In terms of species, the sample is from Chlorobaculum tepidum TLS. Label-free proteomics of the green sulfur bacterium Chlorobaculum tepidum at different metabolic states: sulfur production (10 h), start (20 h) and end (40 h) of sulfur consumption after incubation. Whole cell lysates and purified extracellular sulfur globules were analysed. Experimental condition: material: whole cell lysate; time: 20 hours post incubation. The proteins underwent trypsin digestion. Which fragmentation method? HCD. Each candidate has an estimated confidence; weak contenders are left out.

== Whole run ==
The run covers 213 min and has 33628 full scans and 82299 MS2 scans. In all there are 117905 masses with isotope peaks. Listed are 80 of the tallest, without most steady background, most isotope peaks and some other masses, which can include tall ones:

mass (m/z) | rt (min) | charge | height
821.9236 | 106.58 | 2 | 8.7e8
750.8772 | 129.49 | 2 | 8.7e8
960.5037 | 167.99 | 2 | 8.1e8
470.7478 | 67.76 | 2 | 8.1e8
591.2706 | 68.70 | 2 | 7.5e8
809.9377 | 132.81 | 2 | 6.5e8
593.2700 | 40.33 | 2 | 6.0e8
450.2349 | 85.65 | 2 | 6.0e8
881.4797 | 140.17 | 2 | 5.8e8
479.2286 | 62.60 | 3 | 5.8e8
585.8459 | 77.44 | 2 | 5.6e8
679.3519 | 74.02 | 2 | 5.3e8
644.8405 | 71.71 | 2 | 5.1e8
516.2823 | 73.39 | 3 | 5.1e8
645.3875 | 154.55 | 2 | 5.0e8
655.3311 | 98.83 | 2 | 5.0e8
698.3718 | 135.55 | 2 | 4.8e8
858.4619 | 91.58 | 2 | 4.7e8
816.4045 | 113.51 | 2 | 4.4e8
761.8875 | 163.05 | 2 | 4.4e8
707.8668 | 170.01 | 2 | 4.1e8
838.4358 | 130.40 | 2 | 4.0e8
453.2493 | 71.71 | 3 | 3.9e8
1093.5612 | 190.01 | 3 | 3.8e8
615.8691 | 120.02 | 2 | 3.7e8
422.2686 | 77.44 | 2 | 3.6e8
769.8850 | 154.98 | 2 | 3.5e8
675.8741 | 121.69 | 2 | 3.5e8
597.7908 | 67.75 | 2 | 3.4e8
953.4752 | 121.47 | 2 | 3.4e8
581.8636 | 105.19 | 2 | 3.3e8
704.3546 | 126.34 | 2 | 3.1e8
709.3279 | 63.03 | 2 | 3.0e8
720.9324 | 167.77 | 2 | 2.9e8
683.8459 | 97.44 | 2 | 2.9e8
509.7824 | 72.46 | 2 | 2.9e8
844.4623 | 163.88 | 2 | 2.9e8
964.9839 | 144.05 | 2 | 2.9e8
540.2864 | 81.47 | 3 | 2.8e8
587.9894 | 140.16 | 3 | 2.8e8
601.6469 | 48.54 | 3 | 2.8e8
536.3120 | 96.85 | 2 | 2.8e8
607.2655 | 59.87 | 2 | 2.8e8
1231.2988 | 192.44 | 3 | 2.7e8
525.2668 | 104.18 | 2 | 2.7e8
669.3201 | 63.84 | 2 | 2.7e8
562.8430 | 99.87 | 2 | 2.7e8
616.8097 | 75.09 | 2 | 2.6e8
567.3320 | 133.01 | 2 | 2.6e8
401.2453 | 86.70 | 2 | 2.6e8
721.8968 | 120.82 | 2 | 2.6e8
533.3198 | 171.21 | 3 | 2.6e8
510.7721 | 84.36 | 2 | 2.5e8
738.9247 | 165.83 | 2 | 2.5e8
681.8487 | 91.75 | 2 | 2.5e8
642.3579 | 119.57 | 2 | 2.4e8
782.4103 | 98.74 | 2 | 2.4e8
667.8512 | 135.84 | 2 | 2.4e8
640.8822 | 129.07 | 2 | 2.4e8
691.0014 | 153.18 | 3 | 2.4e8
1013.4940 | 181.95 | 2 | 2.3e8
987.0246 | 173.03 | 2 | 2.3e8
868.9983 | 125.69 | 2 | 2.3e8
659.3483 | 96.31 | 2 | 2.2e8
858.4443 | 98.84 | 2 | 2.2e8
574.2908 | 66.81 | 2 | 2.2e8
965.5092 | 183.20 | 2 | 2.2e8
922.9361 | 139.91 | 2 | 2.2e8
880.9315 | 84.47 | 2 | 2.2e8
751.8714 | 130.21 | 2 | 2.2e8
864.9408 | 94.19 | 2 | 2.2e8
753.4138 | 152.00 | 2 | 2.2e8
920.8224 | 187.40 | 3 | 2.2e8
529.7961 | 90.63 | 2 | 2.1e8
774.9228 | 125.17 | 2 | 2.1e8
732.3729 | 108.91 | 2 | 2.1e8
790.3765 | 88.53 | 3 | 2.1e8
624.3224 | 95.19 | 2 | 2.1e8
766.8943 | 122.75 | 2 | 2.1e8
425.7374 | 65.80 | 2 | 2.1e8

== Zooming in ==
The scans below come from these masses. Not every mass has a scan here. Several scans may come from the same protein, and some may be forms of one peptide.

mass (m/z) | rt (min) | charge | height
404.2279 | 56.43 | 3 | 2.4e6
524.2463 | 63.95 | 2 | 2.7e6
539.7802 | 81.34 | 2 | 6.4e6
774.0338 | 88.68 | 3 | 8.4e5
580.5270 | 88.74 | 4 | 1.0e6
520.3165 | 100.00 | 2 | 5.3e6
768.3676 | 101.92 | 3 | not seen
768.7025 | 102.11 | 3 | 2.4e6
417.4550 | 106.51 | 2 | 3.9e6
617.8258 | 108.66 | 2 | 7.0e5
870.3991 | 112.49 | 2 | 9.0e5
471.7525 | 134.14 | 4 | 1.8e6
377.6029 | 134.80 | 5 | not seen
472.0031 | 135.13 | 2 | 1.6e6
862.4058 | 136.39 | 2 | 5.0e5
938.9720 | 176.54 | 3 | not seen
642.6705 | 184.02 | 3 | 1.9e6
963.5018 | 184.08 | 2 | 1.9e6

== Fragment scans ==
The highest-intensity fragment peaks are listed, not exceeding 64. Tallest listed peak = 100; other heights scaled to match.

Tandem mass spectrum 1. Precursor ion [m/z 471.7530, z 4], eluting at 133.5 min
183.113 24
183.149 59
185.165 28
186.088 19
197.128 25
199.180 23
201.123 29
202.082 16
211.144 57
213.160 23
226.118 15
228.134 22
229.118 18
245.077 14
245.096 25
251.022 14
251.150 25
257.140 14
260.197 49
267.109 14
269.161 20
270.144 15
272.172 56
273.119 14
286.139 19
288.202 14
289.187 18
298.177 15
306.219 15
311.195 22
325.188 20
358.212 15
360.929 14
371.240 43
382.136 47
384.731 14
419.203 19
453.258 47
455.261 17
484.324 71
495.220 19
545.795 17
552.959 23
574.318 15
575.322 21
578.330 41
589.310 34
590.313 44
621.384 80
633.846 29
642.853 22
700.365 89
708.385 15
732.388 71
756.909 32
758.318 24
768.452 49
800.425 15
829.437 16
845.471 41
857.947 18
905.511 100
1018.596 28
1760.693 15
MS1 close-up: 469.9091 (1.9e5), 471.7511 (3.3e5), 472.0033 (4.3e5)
Matched peaks: internal SI-H2O = 183.11 | internal IV-CO = 185.17 | internal AGG = 186.09 | internal VP = 197.13 | internal SI = 201.12 | internal GGS = 202.08 | internal IV = 213.16 | b3+ = 228.13 | internal ID = 229.12 | internal DE = 245.08 | internal HI = 251.15 | internal EH = 267.11 | y2+ = 272.17 | internal AGGS = 273.12 | y5++ = 311.20 | y3+ = 371.24 | internal DEH = 382.14 | y6++ = 384.73 | y7++ = 453.26 | y4+ = 484.32 | internal IDEH = 495.22 | y14+++ = 552.96 | y9++ = 578.33 | y5+ = 621.38 | y10-H2O++ = 633.85 | y10++ = 642.85 | y11++ = 700.37 | y12++ = 756.91 | y6+ = 768.45 | y13++ = 800.43 | y7+ = 905.51 | y8+ = 1018.60
Peptide call: VAGGSIDEHIHFHIVPR
Certainty: 0.99

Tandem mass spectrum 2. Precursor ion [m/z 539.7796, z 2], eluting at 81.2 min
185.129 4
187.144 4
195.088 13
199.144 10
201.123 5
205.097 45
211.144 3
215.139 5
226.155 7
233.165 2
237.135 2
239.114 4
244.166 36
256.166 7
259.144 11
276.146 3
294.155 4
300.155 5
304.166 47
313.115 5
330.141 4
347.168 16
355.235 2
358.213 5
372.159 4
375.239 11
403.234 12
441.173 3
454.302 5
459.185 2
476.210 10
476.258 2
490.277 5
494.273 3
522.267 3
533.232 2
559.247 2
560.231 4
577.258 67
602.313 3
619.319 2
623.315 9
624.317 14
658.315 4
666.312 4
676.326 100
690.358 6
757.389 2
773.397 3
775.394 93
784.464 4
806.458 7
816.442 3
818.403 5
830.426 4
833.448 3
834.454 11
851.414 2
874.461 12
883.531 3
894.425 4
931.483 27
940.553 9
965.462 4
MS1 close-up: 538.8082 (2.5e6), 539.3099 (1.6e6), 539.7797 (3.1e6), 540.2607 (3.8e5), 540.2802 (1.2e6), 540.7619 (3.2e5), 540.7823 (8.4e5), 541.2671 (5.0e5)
Matched peaks: internal VV = 199.14 | internal VT = 201.12 | b2+ = 205.10 | internal GVV = 256.17 | b3+ = 304.17 | y3-NH3+ = 330.14 | y3+ = 347.17 | internal GVVV = 355.24 | a4+ = 375.24 | b4+ = 403.23 | y4-NH3+ = 459.19 | y4+ = 476.21 | y5-H2O+ = 559.25 | y5-NH3+ = 560.23 | y5+ = 577.26 | y6-H2O+ = 658.32 | y6+ = 676.33 | y7-H2O+ = 757.39 | y7+ = 775.39 | y8+ = 874.46 | y9+ = 931.48
Peptide call: FGVVVTEGDR
Certainty: 0.99
Probable co-eluting peptide: HGVSIEPLPK/2 at m/z 538.81, with b2+ = 195.09 | y2+ = 244.17 | b3+ = 294.16 | y4+ = 454.30 | b5+ = 494.27 | b6+ = 623.32 | b8+ = 833.45

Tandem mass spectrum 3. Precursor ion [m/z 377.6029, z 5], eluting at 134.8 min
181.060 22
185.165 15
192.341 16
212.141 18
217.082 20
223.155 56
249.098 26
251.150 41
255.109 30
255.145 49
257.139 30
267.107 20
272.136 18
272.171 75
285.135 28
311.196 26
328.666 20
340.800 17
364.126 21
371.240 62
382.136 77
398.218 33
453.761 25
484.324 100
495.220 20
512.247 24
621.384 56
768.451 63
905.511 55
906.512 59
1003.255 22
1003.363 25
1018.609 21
Same neutral mass as scan 1, at another charge. The peaks in common include scan 1's y2+, y3+, y4+, y5+, y5++, y6+ and y7+.
Matched peaks: internal HI-CO = 223.16 | internal EH-H2O = 249.10 | internal HI = 251.15 | y2-NH3+ = 255.15 | internal HF-CO = 257.14 | internal EH = 267.11 | y2+ = 272.17 | internal HF = 285.14 | y5++ = 311.20 | internal DEH-H2O = 364.13 | y3+ = 371.24 | internal DEH = 382.14 | internal IHF = 398.22 | y4+ = 484.32 | internal IDEH = 495.22 | y5+ = 621.38 | y6+ = 768.45 | y7+ = 905.51 | y7+ 13C = 906.51
Peptide call: VAGGSIDEHIHFHIVPR
Certainty: 0.90

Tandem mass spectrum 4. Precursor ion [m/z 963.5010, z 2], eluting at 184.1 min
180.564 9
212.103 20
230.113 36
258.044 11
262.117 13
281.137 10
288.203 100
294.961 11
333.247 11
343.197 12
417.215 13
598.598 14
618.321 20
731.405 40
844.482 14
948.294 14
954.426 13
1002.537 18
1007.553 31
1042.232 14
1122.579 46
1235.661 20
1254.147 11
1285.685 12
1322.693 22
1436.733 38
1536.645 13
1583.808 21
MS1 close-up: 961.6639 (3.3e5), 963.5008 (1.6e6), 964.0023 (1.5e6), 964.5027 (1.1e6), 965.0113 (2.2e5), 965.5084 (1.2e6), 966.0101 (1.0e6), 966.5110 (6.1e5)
Matched peaks: b3-H2O+ = 212.10 | b3+ = 230.11 | internal FN = 262.12 | y2+ = 288.20 | b4+ = 343.20 | y5+ = 618.32 | y6+ = 731.41 | y7+ = 844.48 | y8+ = 1007.55 | y9+ = 1122.58 | y10+ = 1235.66 | y11+ = 1322.69 | y12+ = 1436.73 | y13+ = 1583.81
Peptide call: AGTLFNSIDYIITNDIR
Certainty: 0.99

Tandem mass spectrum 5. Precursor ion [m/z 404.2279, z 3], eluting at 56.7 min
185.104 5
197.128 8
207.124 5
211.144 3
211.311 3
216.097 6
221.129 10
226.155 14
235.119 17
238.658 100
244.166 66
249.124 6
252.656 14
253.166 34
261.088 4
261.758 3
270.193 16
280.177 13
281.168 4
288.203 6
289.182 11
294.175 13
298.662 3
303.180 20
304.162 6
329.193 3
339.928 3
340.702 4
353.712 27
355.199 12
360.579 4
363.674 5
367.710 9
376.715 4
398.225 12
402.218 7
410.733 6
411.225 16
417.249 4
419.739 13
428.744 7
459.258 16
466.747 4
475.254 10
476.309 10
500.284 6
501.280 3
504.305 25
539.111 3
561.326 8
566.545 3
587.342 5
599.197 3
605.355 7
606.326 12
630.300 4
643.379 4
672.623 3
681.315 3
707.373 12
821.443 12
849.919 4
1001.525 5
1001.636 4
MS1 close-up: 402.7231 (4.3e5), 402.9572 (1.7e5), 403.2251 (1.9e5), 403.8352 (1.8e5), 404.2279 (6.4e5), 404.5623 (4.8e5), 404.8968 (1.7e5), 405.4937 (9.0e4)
Matched peaks: internal PH-CO = 207.12 | internal SQ = 216.10 | y4-H2O++ = 221.13 | y2-H2O+ = 226.16 | internal PH = 235.12 | y2+ = 244.17 | internal TF = 249.12 | b4++ = 252.66 | b2-NH3+ = 253.17 | b2+ = 270.19 | b5-H2O++ = 294.18 | b5++ = 303.18 | y3-NH3+ = 355.20 | b6-H2O++ = 367.71 | b6++ = 376.72 | precursor-H2O+++ = 398.23 | b7-H2O++ = 411.23 | y4+ = 459.26 | b8-H2O++ = 475.25 | a4+ = 476.31 | b4+ = 504.31 | b5-H2O+ = 587.34 | b5+ = 605.36 | y5+ = 606.33 | y6+ = 707.37 | b7-H2O+ = 821.44
Peptide call: LRPHTFSQPK
Certainty: 0.99

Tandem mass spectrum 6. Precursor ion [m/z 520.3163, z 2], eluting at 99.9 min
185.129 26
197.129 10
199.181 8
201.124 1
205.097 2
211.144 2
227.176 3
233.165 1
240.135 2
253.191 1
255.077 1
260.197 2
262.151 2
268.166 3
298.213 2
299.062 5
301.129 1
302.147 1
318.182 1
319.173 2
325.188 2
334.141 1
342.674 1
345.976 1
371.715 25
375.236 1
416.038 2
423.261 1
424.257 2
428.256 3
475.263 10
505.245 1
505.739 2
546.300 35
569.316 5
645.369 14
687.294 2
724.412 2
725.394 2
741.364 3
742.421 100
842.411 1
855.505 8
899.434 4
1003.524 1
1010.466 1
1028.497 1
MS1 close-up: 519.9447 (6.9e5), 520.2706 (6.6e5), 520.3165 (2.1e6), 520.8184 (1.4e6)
Matched peaks: b2+ = 185.13 | internal PV = 197.13 | internal II-CO = 199.18 | internal IP = 211.14 | internal II = 227.18 | y2+ = 262.15 | internal PVA = 268.17 | b3+ = 298.21 | y3-NH3+ = 302.15 | y3+ = 319.17 | internal PVAG = 325.19 | y8++ = 371.72 | internal PVAGV = 424.26 | y9++ = 428.26 | y5+ = 475.26 | y6+ = 546.30 | y7+ = 645.37 | y8-H2O+ = 724.41 | y8-NH3+ = 725.39 | y8+ = 742.42 | y9+ = 855.51
Peptide call: AIIPVAGVGSR
Certainty: 0.99

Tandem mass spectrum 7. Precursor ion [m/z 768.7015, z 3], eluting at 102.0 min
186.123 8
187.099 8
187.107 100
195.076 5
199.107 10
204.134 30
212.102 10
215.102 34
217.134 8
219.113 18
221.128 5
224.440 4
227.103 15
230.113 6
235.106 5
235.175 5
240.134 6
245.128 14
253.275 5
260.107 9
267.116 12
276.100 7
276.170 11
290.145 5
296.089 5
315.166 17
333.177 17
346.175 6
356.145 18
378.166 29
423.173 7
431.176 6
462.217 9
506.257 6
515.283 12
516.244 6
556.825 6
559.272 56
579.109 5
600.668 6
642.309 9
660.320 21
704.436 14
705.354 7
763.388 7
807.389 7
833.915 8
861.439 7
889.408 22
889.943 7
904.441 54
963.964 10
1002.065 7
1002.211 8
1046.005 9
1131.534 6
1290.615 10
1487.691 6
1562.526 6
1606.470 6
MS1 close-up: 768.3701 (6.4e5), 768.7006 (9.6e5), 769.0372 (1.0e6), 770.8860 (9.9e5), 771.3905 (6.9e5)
Matched peaks: y2-H2O+ = 186.12 | a2+ = 187.11 | internal TP = 199.11 | y2+ = 204.13 | internal QT-H2O = 212.10 | b2+ = 215.10 | internal PF-CO = 217.13 | internal PE = 227.10 | internal QT = 230.11 | internal PF = 245.13 | internal MQ = 260.11 | internal FK = 276.17 | y3-H2O+ = 315.17 | y3+ = 333.18 | internal PFT = 346.18 | internal PEE = 356.15 | b3+ = 378.17 | y4+ = 462.22 | internal TFKE = 506.26 | internal KEEK = 515.28 | y5+ = 559.27 | y6-H2O+ = 642.31 | y6+ = 660.32 | y7+ = 807.39 | y14++ = 833.92 | y8+ = 904.44 | y11+ = 1290.62
Peptide call: DVYMQTFKEEKPFTPEEGK at M+1
Certainty: 0.95

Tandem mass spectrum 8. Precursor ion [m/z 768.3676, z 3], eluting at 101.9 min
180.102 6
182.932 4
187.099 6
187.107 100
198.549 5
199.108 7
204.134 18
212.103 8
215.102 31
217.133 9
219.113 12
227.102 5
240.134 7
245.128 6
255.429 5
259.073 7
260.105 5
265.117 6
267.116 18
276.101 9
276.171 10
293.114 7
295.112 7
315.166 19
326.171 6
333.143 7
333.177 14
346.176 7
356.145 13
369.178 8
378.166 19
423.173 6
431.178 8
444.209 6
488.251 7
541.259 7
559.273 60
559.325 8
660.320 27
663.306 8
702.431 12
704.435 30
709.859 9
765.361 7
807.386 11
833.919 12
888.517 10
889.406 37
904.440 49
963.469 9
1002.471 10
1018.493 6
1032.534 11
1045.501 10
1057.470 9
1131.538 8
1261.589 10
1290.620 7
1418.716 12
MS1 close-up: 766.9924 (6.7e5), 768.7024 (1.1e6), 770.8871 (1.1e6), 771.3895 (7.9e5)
Matched peaks: a2+ = 187.11 | internal TP = 199.11 | y2+ = 204.13 | b2+ = 215.10 | internal PF-CO = 217.13 | internal PE = 227.10 | internal PF = 245.13 | internal MQ = 260.11 | internal YM-CO = 267.12 | internal FK = 276.17 | internal YM = 295.11 | y3-H2O+ = 315.17 | y3+ = 333.18 | internal PFT = 346.18 | internal PEE = 356.15 | b3+ = 378.17 | y4-H2O+ = 444.21 | y5-H2O+ = 541.26 | y5+ = 559.27 | y6+ = 660.32 | y12++ = 709.86 | y7+ = 807.39 | y14++ = 833.92 | y8+ = 904.44 | y16++ = 963.47 | y9+ = 1032.53 | y11+ = 1290.62 | y12+ = 1418.72
Peptide call: DVYMQTFKEEKPFTPEEGK
Certainty: 0.99

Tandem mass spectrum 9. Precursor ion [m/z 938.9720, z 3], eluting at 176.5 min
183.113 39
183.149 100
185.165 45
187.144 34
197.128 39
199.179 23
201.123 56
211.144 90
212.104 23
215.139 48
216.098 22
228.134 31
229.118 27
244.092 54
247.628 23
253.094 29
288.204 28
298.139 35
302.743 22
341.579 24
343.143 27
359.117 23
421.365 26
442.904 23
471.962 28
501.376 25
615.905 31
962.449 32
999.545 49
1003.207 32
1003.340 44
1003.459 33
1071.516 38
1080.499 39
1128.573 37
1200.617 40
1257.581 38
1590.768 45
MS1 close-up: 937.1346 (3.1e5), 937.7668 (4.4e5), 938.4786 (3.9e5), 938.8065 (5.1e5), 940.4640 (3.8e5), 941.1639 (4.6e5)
Matched peaks: -
Peptide call: no confident match

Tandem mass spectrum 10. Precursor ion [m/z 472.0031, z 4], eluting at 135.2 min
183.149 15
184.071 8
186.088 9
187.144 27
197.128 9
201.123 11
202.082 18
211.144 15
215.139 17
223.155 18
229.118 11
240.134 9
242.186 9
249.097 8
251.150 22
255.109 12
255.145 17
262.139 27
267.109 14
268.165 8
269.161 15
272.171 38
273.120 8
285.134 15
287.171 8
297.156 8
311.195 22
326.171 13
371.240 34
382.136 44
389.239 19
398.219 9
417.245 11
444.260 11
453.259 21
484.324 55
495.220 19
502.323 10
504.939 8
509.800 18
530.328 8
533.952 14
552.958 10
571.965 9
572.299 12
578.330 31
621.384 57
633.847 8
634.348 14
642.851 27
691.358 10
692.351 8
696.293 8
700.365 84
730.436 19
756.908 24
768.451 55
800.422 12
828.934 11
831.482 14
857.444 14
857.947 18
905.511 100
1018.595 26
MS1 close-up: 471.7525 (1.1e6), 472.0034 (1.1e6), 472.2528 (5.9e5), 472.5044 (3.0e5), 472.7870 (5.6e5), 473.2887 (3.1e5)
Matched peaks: internal GGS-H2O = 184.07 | internal AGG = 186.09 | internal VP = 197.13 | internal SI = 201.12 | internal GGS = 202.08 | internal HI-CO = 223.16 | internal ID = 229.12 | internal EH-H2O = 249.10 | internal HI = 251.15 | y2-NH3+ = 255.15 | internal EH = 267.11 | y2+ = 272.17 | internal AGGS = 273.12 | internal HF = 285.13 | y5++ = 311.20 | y3+ = 371.24 | internal DEH = 382.14 | internal IHF = 398.22 | y7++ = 453.26 | y4+ = 484.32 | internal IDEH = 495.22 | y12+++ = 504.94 | y8++ = 509.80 | y13+++ = 533.95 | y14+++ = 552.96 | y15+++ = 571.97 | y15+++ 13C = 572.30 | y9++ = 578.33 | y5+ = 621.38 | y10-H2O++ = 633.85 | y10-H2O++ 13C = 634.35 | y10++ = 642.85 | y11-H2O++ = 691.36 | y11++ = 700.37 | y12++ = 756.91 | y6+ = 768.45 | y13++ = 800.42 | y14++ = 828.93 | y15++ = 857.44 | y15++ 13C = 857.95 | y7+ = 905.51 | y8+ = 1018.60
Peptide call: VAGGSIDEHIHFHIVPR at M+1
Certainty: 0.99

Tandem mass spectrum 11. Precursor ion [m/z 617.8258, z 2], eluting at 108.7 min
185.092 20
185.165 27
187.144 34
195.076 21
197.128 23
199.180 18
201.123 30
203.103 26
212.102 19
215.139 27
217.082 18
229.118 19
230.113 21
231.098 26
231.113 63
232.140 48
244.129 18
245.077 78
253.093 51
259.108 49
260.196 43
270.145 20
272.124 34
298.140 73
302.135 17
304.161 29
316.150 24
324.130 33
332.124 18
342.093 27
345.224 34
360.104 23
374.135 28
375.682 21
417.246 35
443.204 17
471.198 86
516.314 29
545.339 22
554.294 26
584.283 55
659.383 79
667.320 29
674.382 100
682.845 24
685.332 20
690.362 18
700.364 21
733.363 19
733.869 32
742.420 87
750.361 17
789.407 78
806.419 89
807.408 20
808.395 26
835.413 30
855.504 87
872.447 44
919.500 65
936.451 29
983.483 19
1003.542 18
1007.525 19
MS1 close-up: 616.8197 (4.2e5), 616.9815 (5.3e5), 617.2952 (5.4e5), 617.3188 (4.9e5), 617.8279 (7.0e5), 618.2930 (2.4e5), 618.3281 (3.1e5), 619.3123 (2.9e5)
Matched peaks: y2+ = 232.14 | b3-H2O+ = 298.14 | b3+ = 316.15 | y3+ = 345.22 | y5+ = 545.34 | y6+ = 659.38 | y7-CH4SO+ = 742.42 | y7+ = 806.42 | y8-CH4SO+ = 855.50 | y8+ = 919.50
Peptide call: DSIIM[Oxidation]NSIIGR
Certainty: 0.99
Probable co-eluting peptide: HDAFLTTQM[Oxidation]DGTVIER/3 at m/z 617.30, with b2+ = 253.09 | y2+ = 304.16 | b3+ = 324.13 | y3+ = 417.25 | b4+ = 471.20 | y4+ = 516.31 | b5+ = 584.28 | y6+ = 674.38 | b6+ = 685.33 | y7+ = 789.41

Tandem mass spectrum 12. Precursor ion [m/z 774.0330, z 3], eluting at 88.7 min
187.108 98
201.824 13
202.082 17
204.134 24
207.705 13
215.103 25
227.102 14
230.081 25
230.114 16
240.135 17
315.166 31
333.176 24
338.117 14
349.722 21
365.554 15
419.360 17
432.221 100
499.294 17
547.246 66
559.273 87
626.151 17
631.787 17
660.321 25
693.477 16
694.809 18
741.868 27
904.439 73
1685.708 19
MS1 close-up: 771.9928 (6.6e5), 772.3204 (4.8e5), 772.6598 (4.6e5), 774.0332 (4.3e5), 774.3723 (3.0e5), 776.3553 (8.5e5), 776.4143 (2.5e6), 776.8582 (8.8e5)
Matched peaks: a2+ = 187.11 | y2+ = 204.13 | b2+ = 215.10 | internal PE = 227.10 | internal QT = 230.11 | y3-H2O+ = 315.17 | y3+ = 333.18 | y5+ = 559.27 | y6+ = 660.32 | y8+ = 904.44
Peptide call: DVYM[Oxidation]QTFKEEKPFTPEEGK at M+1
Certainty: 0.90

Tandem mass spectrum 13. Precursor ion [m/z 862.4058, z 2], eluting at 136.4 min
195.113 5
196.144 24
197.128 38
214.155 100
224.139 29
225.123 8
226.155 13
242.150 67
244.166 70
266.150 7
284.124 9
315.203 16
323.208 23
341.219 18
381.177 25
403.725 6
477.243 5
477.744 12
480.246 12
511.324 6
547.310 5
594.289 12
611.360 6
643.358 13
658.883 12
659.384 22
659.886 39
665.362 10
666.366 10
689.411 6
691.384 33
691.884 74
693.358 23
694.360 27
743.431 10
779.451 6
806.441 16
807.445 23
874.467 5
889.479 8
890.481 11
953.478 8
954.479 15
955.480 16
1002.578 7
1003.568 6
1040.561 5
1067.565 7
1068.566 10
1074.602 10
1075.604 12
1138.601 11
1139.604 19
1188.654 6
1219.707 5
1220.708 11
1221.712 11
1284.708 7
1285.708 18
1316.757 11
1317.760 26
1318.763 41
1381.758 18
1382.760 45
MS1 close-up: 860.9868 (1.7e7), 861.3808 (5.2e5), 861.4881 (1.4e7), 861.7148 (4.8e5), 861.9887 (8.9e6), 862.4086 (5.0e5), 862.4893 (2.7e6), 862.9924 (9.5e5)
Matched peaks: y5+ = 547.31 | y7+ = 743.43 | y8+ = 874.47
Peptide call: WEGDTNFMPVLGETK
Certainty: 0.60
Other contenders: something unlisted (confidence 0.40)

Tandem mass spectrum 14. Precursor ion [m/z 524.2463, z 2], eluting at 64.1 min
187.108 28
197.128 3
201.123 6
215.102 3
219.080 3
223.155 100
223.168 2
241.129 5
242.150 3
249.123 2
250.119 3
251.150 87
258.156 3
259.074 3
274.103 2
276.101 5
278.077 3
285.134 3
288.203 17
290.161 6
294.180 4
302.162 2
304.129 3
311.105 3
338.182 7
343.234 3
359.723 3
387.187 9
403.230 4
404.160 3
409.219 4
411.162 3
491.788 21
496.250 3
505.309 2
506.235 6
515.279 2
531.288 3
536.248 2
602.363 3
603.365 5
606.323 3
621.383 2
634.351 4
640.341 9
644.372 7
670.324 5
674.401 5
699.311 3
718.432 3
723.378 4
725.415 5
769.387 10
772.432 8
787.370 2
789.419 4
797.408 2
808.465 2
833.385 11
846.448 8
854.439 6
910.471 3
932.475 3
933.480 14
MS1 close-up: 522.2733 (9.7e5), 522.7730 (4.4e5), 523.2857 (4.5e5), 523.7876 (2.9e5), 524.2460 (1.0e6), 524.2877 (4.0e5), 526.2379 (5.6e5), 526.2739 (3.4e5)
Matched peaks: a2+ = 187.11 | b2+ = 215.10 | y2+ = 294.18 | y5-CH4SO+ = 606.32 | y5+ = 670.32 | y6-CH4SO+ = 769.39 | y6+ = 833.39
Peptide call: DVYM[Oxidation]QTFK
Certainty: 0.90

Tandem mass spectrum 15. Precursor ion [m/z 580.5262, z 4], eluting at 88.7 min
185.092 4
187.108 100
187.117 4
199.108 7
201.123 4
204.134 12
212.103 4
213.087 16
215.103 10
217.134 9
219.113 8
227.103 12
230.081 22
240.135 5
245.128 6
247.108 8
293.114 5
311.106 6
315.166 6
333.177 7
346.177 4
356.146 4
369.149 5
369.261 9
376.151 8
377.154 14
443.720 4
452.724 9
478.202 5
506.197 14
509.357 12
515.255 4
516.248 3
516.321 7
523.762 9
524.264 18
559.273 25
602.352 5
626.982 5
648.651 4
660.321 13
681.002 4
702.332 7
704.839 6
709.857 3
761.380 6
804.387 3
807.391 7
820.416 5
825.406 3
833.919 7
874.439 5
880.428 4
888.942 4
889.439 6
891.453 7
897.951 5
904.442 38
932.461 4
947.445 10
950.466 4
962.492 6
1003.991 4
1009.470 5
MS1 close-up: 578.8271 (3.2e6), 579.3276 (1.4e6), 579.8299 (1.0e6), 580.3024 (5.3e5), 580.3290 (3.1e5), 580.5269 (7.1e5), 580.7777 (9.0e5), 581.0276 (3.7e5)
Relative to scan 8, the neutral mass is about 15.99 Da heavier. Recurring here: that scan's y2+, y3+, y5+, y6+, y7+, y8+, y12++ and y14++.
Matched peaks: a2+ = 187.11 | internal TP = 199.11 | y2+ = 204.13 | b2+ = 215.10 | internal PF-CO = 217.13 | internal PE = 227.10 | internal PF = 245.13 | internal YM[Oxidation] = 311.11 | y3-H2O+ = 315.17 | y3+ = 333.18 | internal PFT = 346.18 | internal PEE = 356.15 | y8-H2O++ = 443.72 | y8++ = 452.72 | y5+ = 559.27 | y6+ = 660.32 | y17+++ = 702.33 | y12++ = 709.86 | y7+ = 807.39 | y14-NH3++ = 825.41 | y14++ = 833.92 | y15-H2O++ = 888.94 | y15-NH3++ = 889.44 | y15++ = 897.95 | y8+ = 904.44
Peptide call: DVYM[Oxidation]QTFKEEKPFTPEEGK
Certainty: 0.99

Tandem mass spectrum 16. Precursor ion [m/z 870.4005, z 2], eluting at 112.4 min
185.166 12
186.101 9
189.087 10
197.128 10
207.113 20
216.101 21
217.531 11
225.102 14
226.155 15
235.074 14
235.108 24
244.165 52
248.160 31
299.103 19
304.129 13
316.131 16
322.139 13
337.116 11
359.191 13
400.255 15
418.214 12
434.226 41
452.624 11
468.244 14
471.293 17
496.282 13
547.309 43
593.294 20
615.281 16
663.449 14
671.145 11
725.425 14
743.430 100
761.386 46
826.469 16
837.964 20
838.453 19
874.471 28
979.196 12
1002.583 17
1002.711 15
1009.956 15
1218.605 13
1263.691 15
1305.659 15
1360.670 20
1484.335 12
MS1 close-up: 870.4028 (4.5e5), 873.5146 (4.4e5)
Matched peaks: y2+ = 248.16 | b2+ = 316.13 | y3-H2O+ = 359.19 | y4+ = 434.23 | y5+ = 547.31 | y7-H2O+ = 725.43 | y7+ = 743.43 | y8-CH4SO+ = 826.47 | y13-CH4SO+ = 1360.67
Peptide call: WEGDTNFM[Oxidation]PVLGETK
Certainty: 0.90

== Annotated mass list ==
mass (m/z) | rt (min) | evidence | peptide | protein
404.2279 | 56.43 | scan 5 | LRPHTFSQPK | Glucose-1-phosphate thymidylyltransferase, putative (Q8KEG2)
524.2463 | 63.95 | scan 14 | DVYM[Oxidation]QTFK | HIT family protein (Q8KEC9)
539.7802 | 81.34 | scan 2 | FGVVVTEGDR | Glucose-1-phosphate thymidylyltransferase, putative (Q8KEG2)
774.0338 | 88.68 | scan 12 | DVYM[Oxidation]QTFKEEKPFTPEEGK at M+1 | HIT family protein (Q8KEC9)
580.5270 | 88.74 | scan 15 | DVYM[Oxidation]QTFKEEKPFTPEEGK | HIT family protein (Q8KEC9)
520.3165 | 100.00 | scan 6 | AIIPVAGVGSR | Glucose-1-phosphate thymidylyltransferase, putative (Q8KEG2)
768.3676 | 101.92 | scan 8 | DVYMQTFKEEKPFTPEEGK | HIT family protein (Q8KEC9)
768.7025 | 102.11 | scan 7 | DVYMQTFKEEKPFTPEEGK at M+1 | HIT family protein (Q8KEC9)
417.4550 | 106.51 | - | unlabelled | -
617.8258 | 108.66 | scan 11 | DSIIM[Oxidation]NSIIGR | Glucose-1-phosphate thymidylyltransferase, putative (Q8KEG2)
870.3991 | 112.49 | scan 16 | WEGDTNFM[Oxidation]PVLGETK | HIT family protein (Q8KEC9)
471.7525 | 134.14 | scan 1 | VAGGSIDEHIHFHIVPR | HIT family protein (Q8KEC9)
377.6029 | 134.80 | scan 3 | VAGGSIDEHIHFHIVPR | HIT family protein (Q8KEC9)
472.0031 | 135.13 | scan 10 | VAGGSIDEHIHFHIVPR at M+1 | HIT family protein (Q8KEC9)
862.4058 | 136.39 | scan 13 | WEGDTNFMPVLGETK (uncertain) | HIT family protein (Q8KEC9), if the peptide is right
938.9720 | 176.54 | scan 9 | unlabelled | -
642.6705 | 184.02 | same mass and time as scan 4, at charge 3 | AGTLFNSIDYIITNDIR | Glucose-1-phosphate thymidylyltransferase, putative (Q8KEG2)
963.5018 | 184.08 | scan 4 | AGTLFNSIDYIITNDIR | Glucose-1-phosphate thymidylyltransferase, putative (Q8KEG2)

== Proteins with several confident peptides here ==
- Scans 1, 3, 7, 8, 10, 12, 14, 15 and 16: 4 peptides of HIT family protein (CT0760, Q8KEC9). These scans cover residues 10-28 and 116-147 of its 174 residues. Scan 13 may belong here too.
- Scans 2, 4, 5, 6 and 11: 5 peptides of Glucose-1-phosphate thymidylyltransferase, putative (CT0727, Q8KEG2). These scans cover residues 3-23, 135-144, 170-186 and 277-287 of its 325 residues.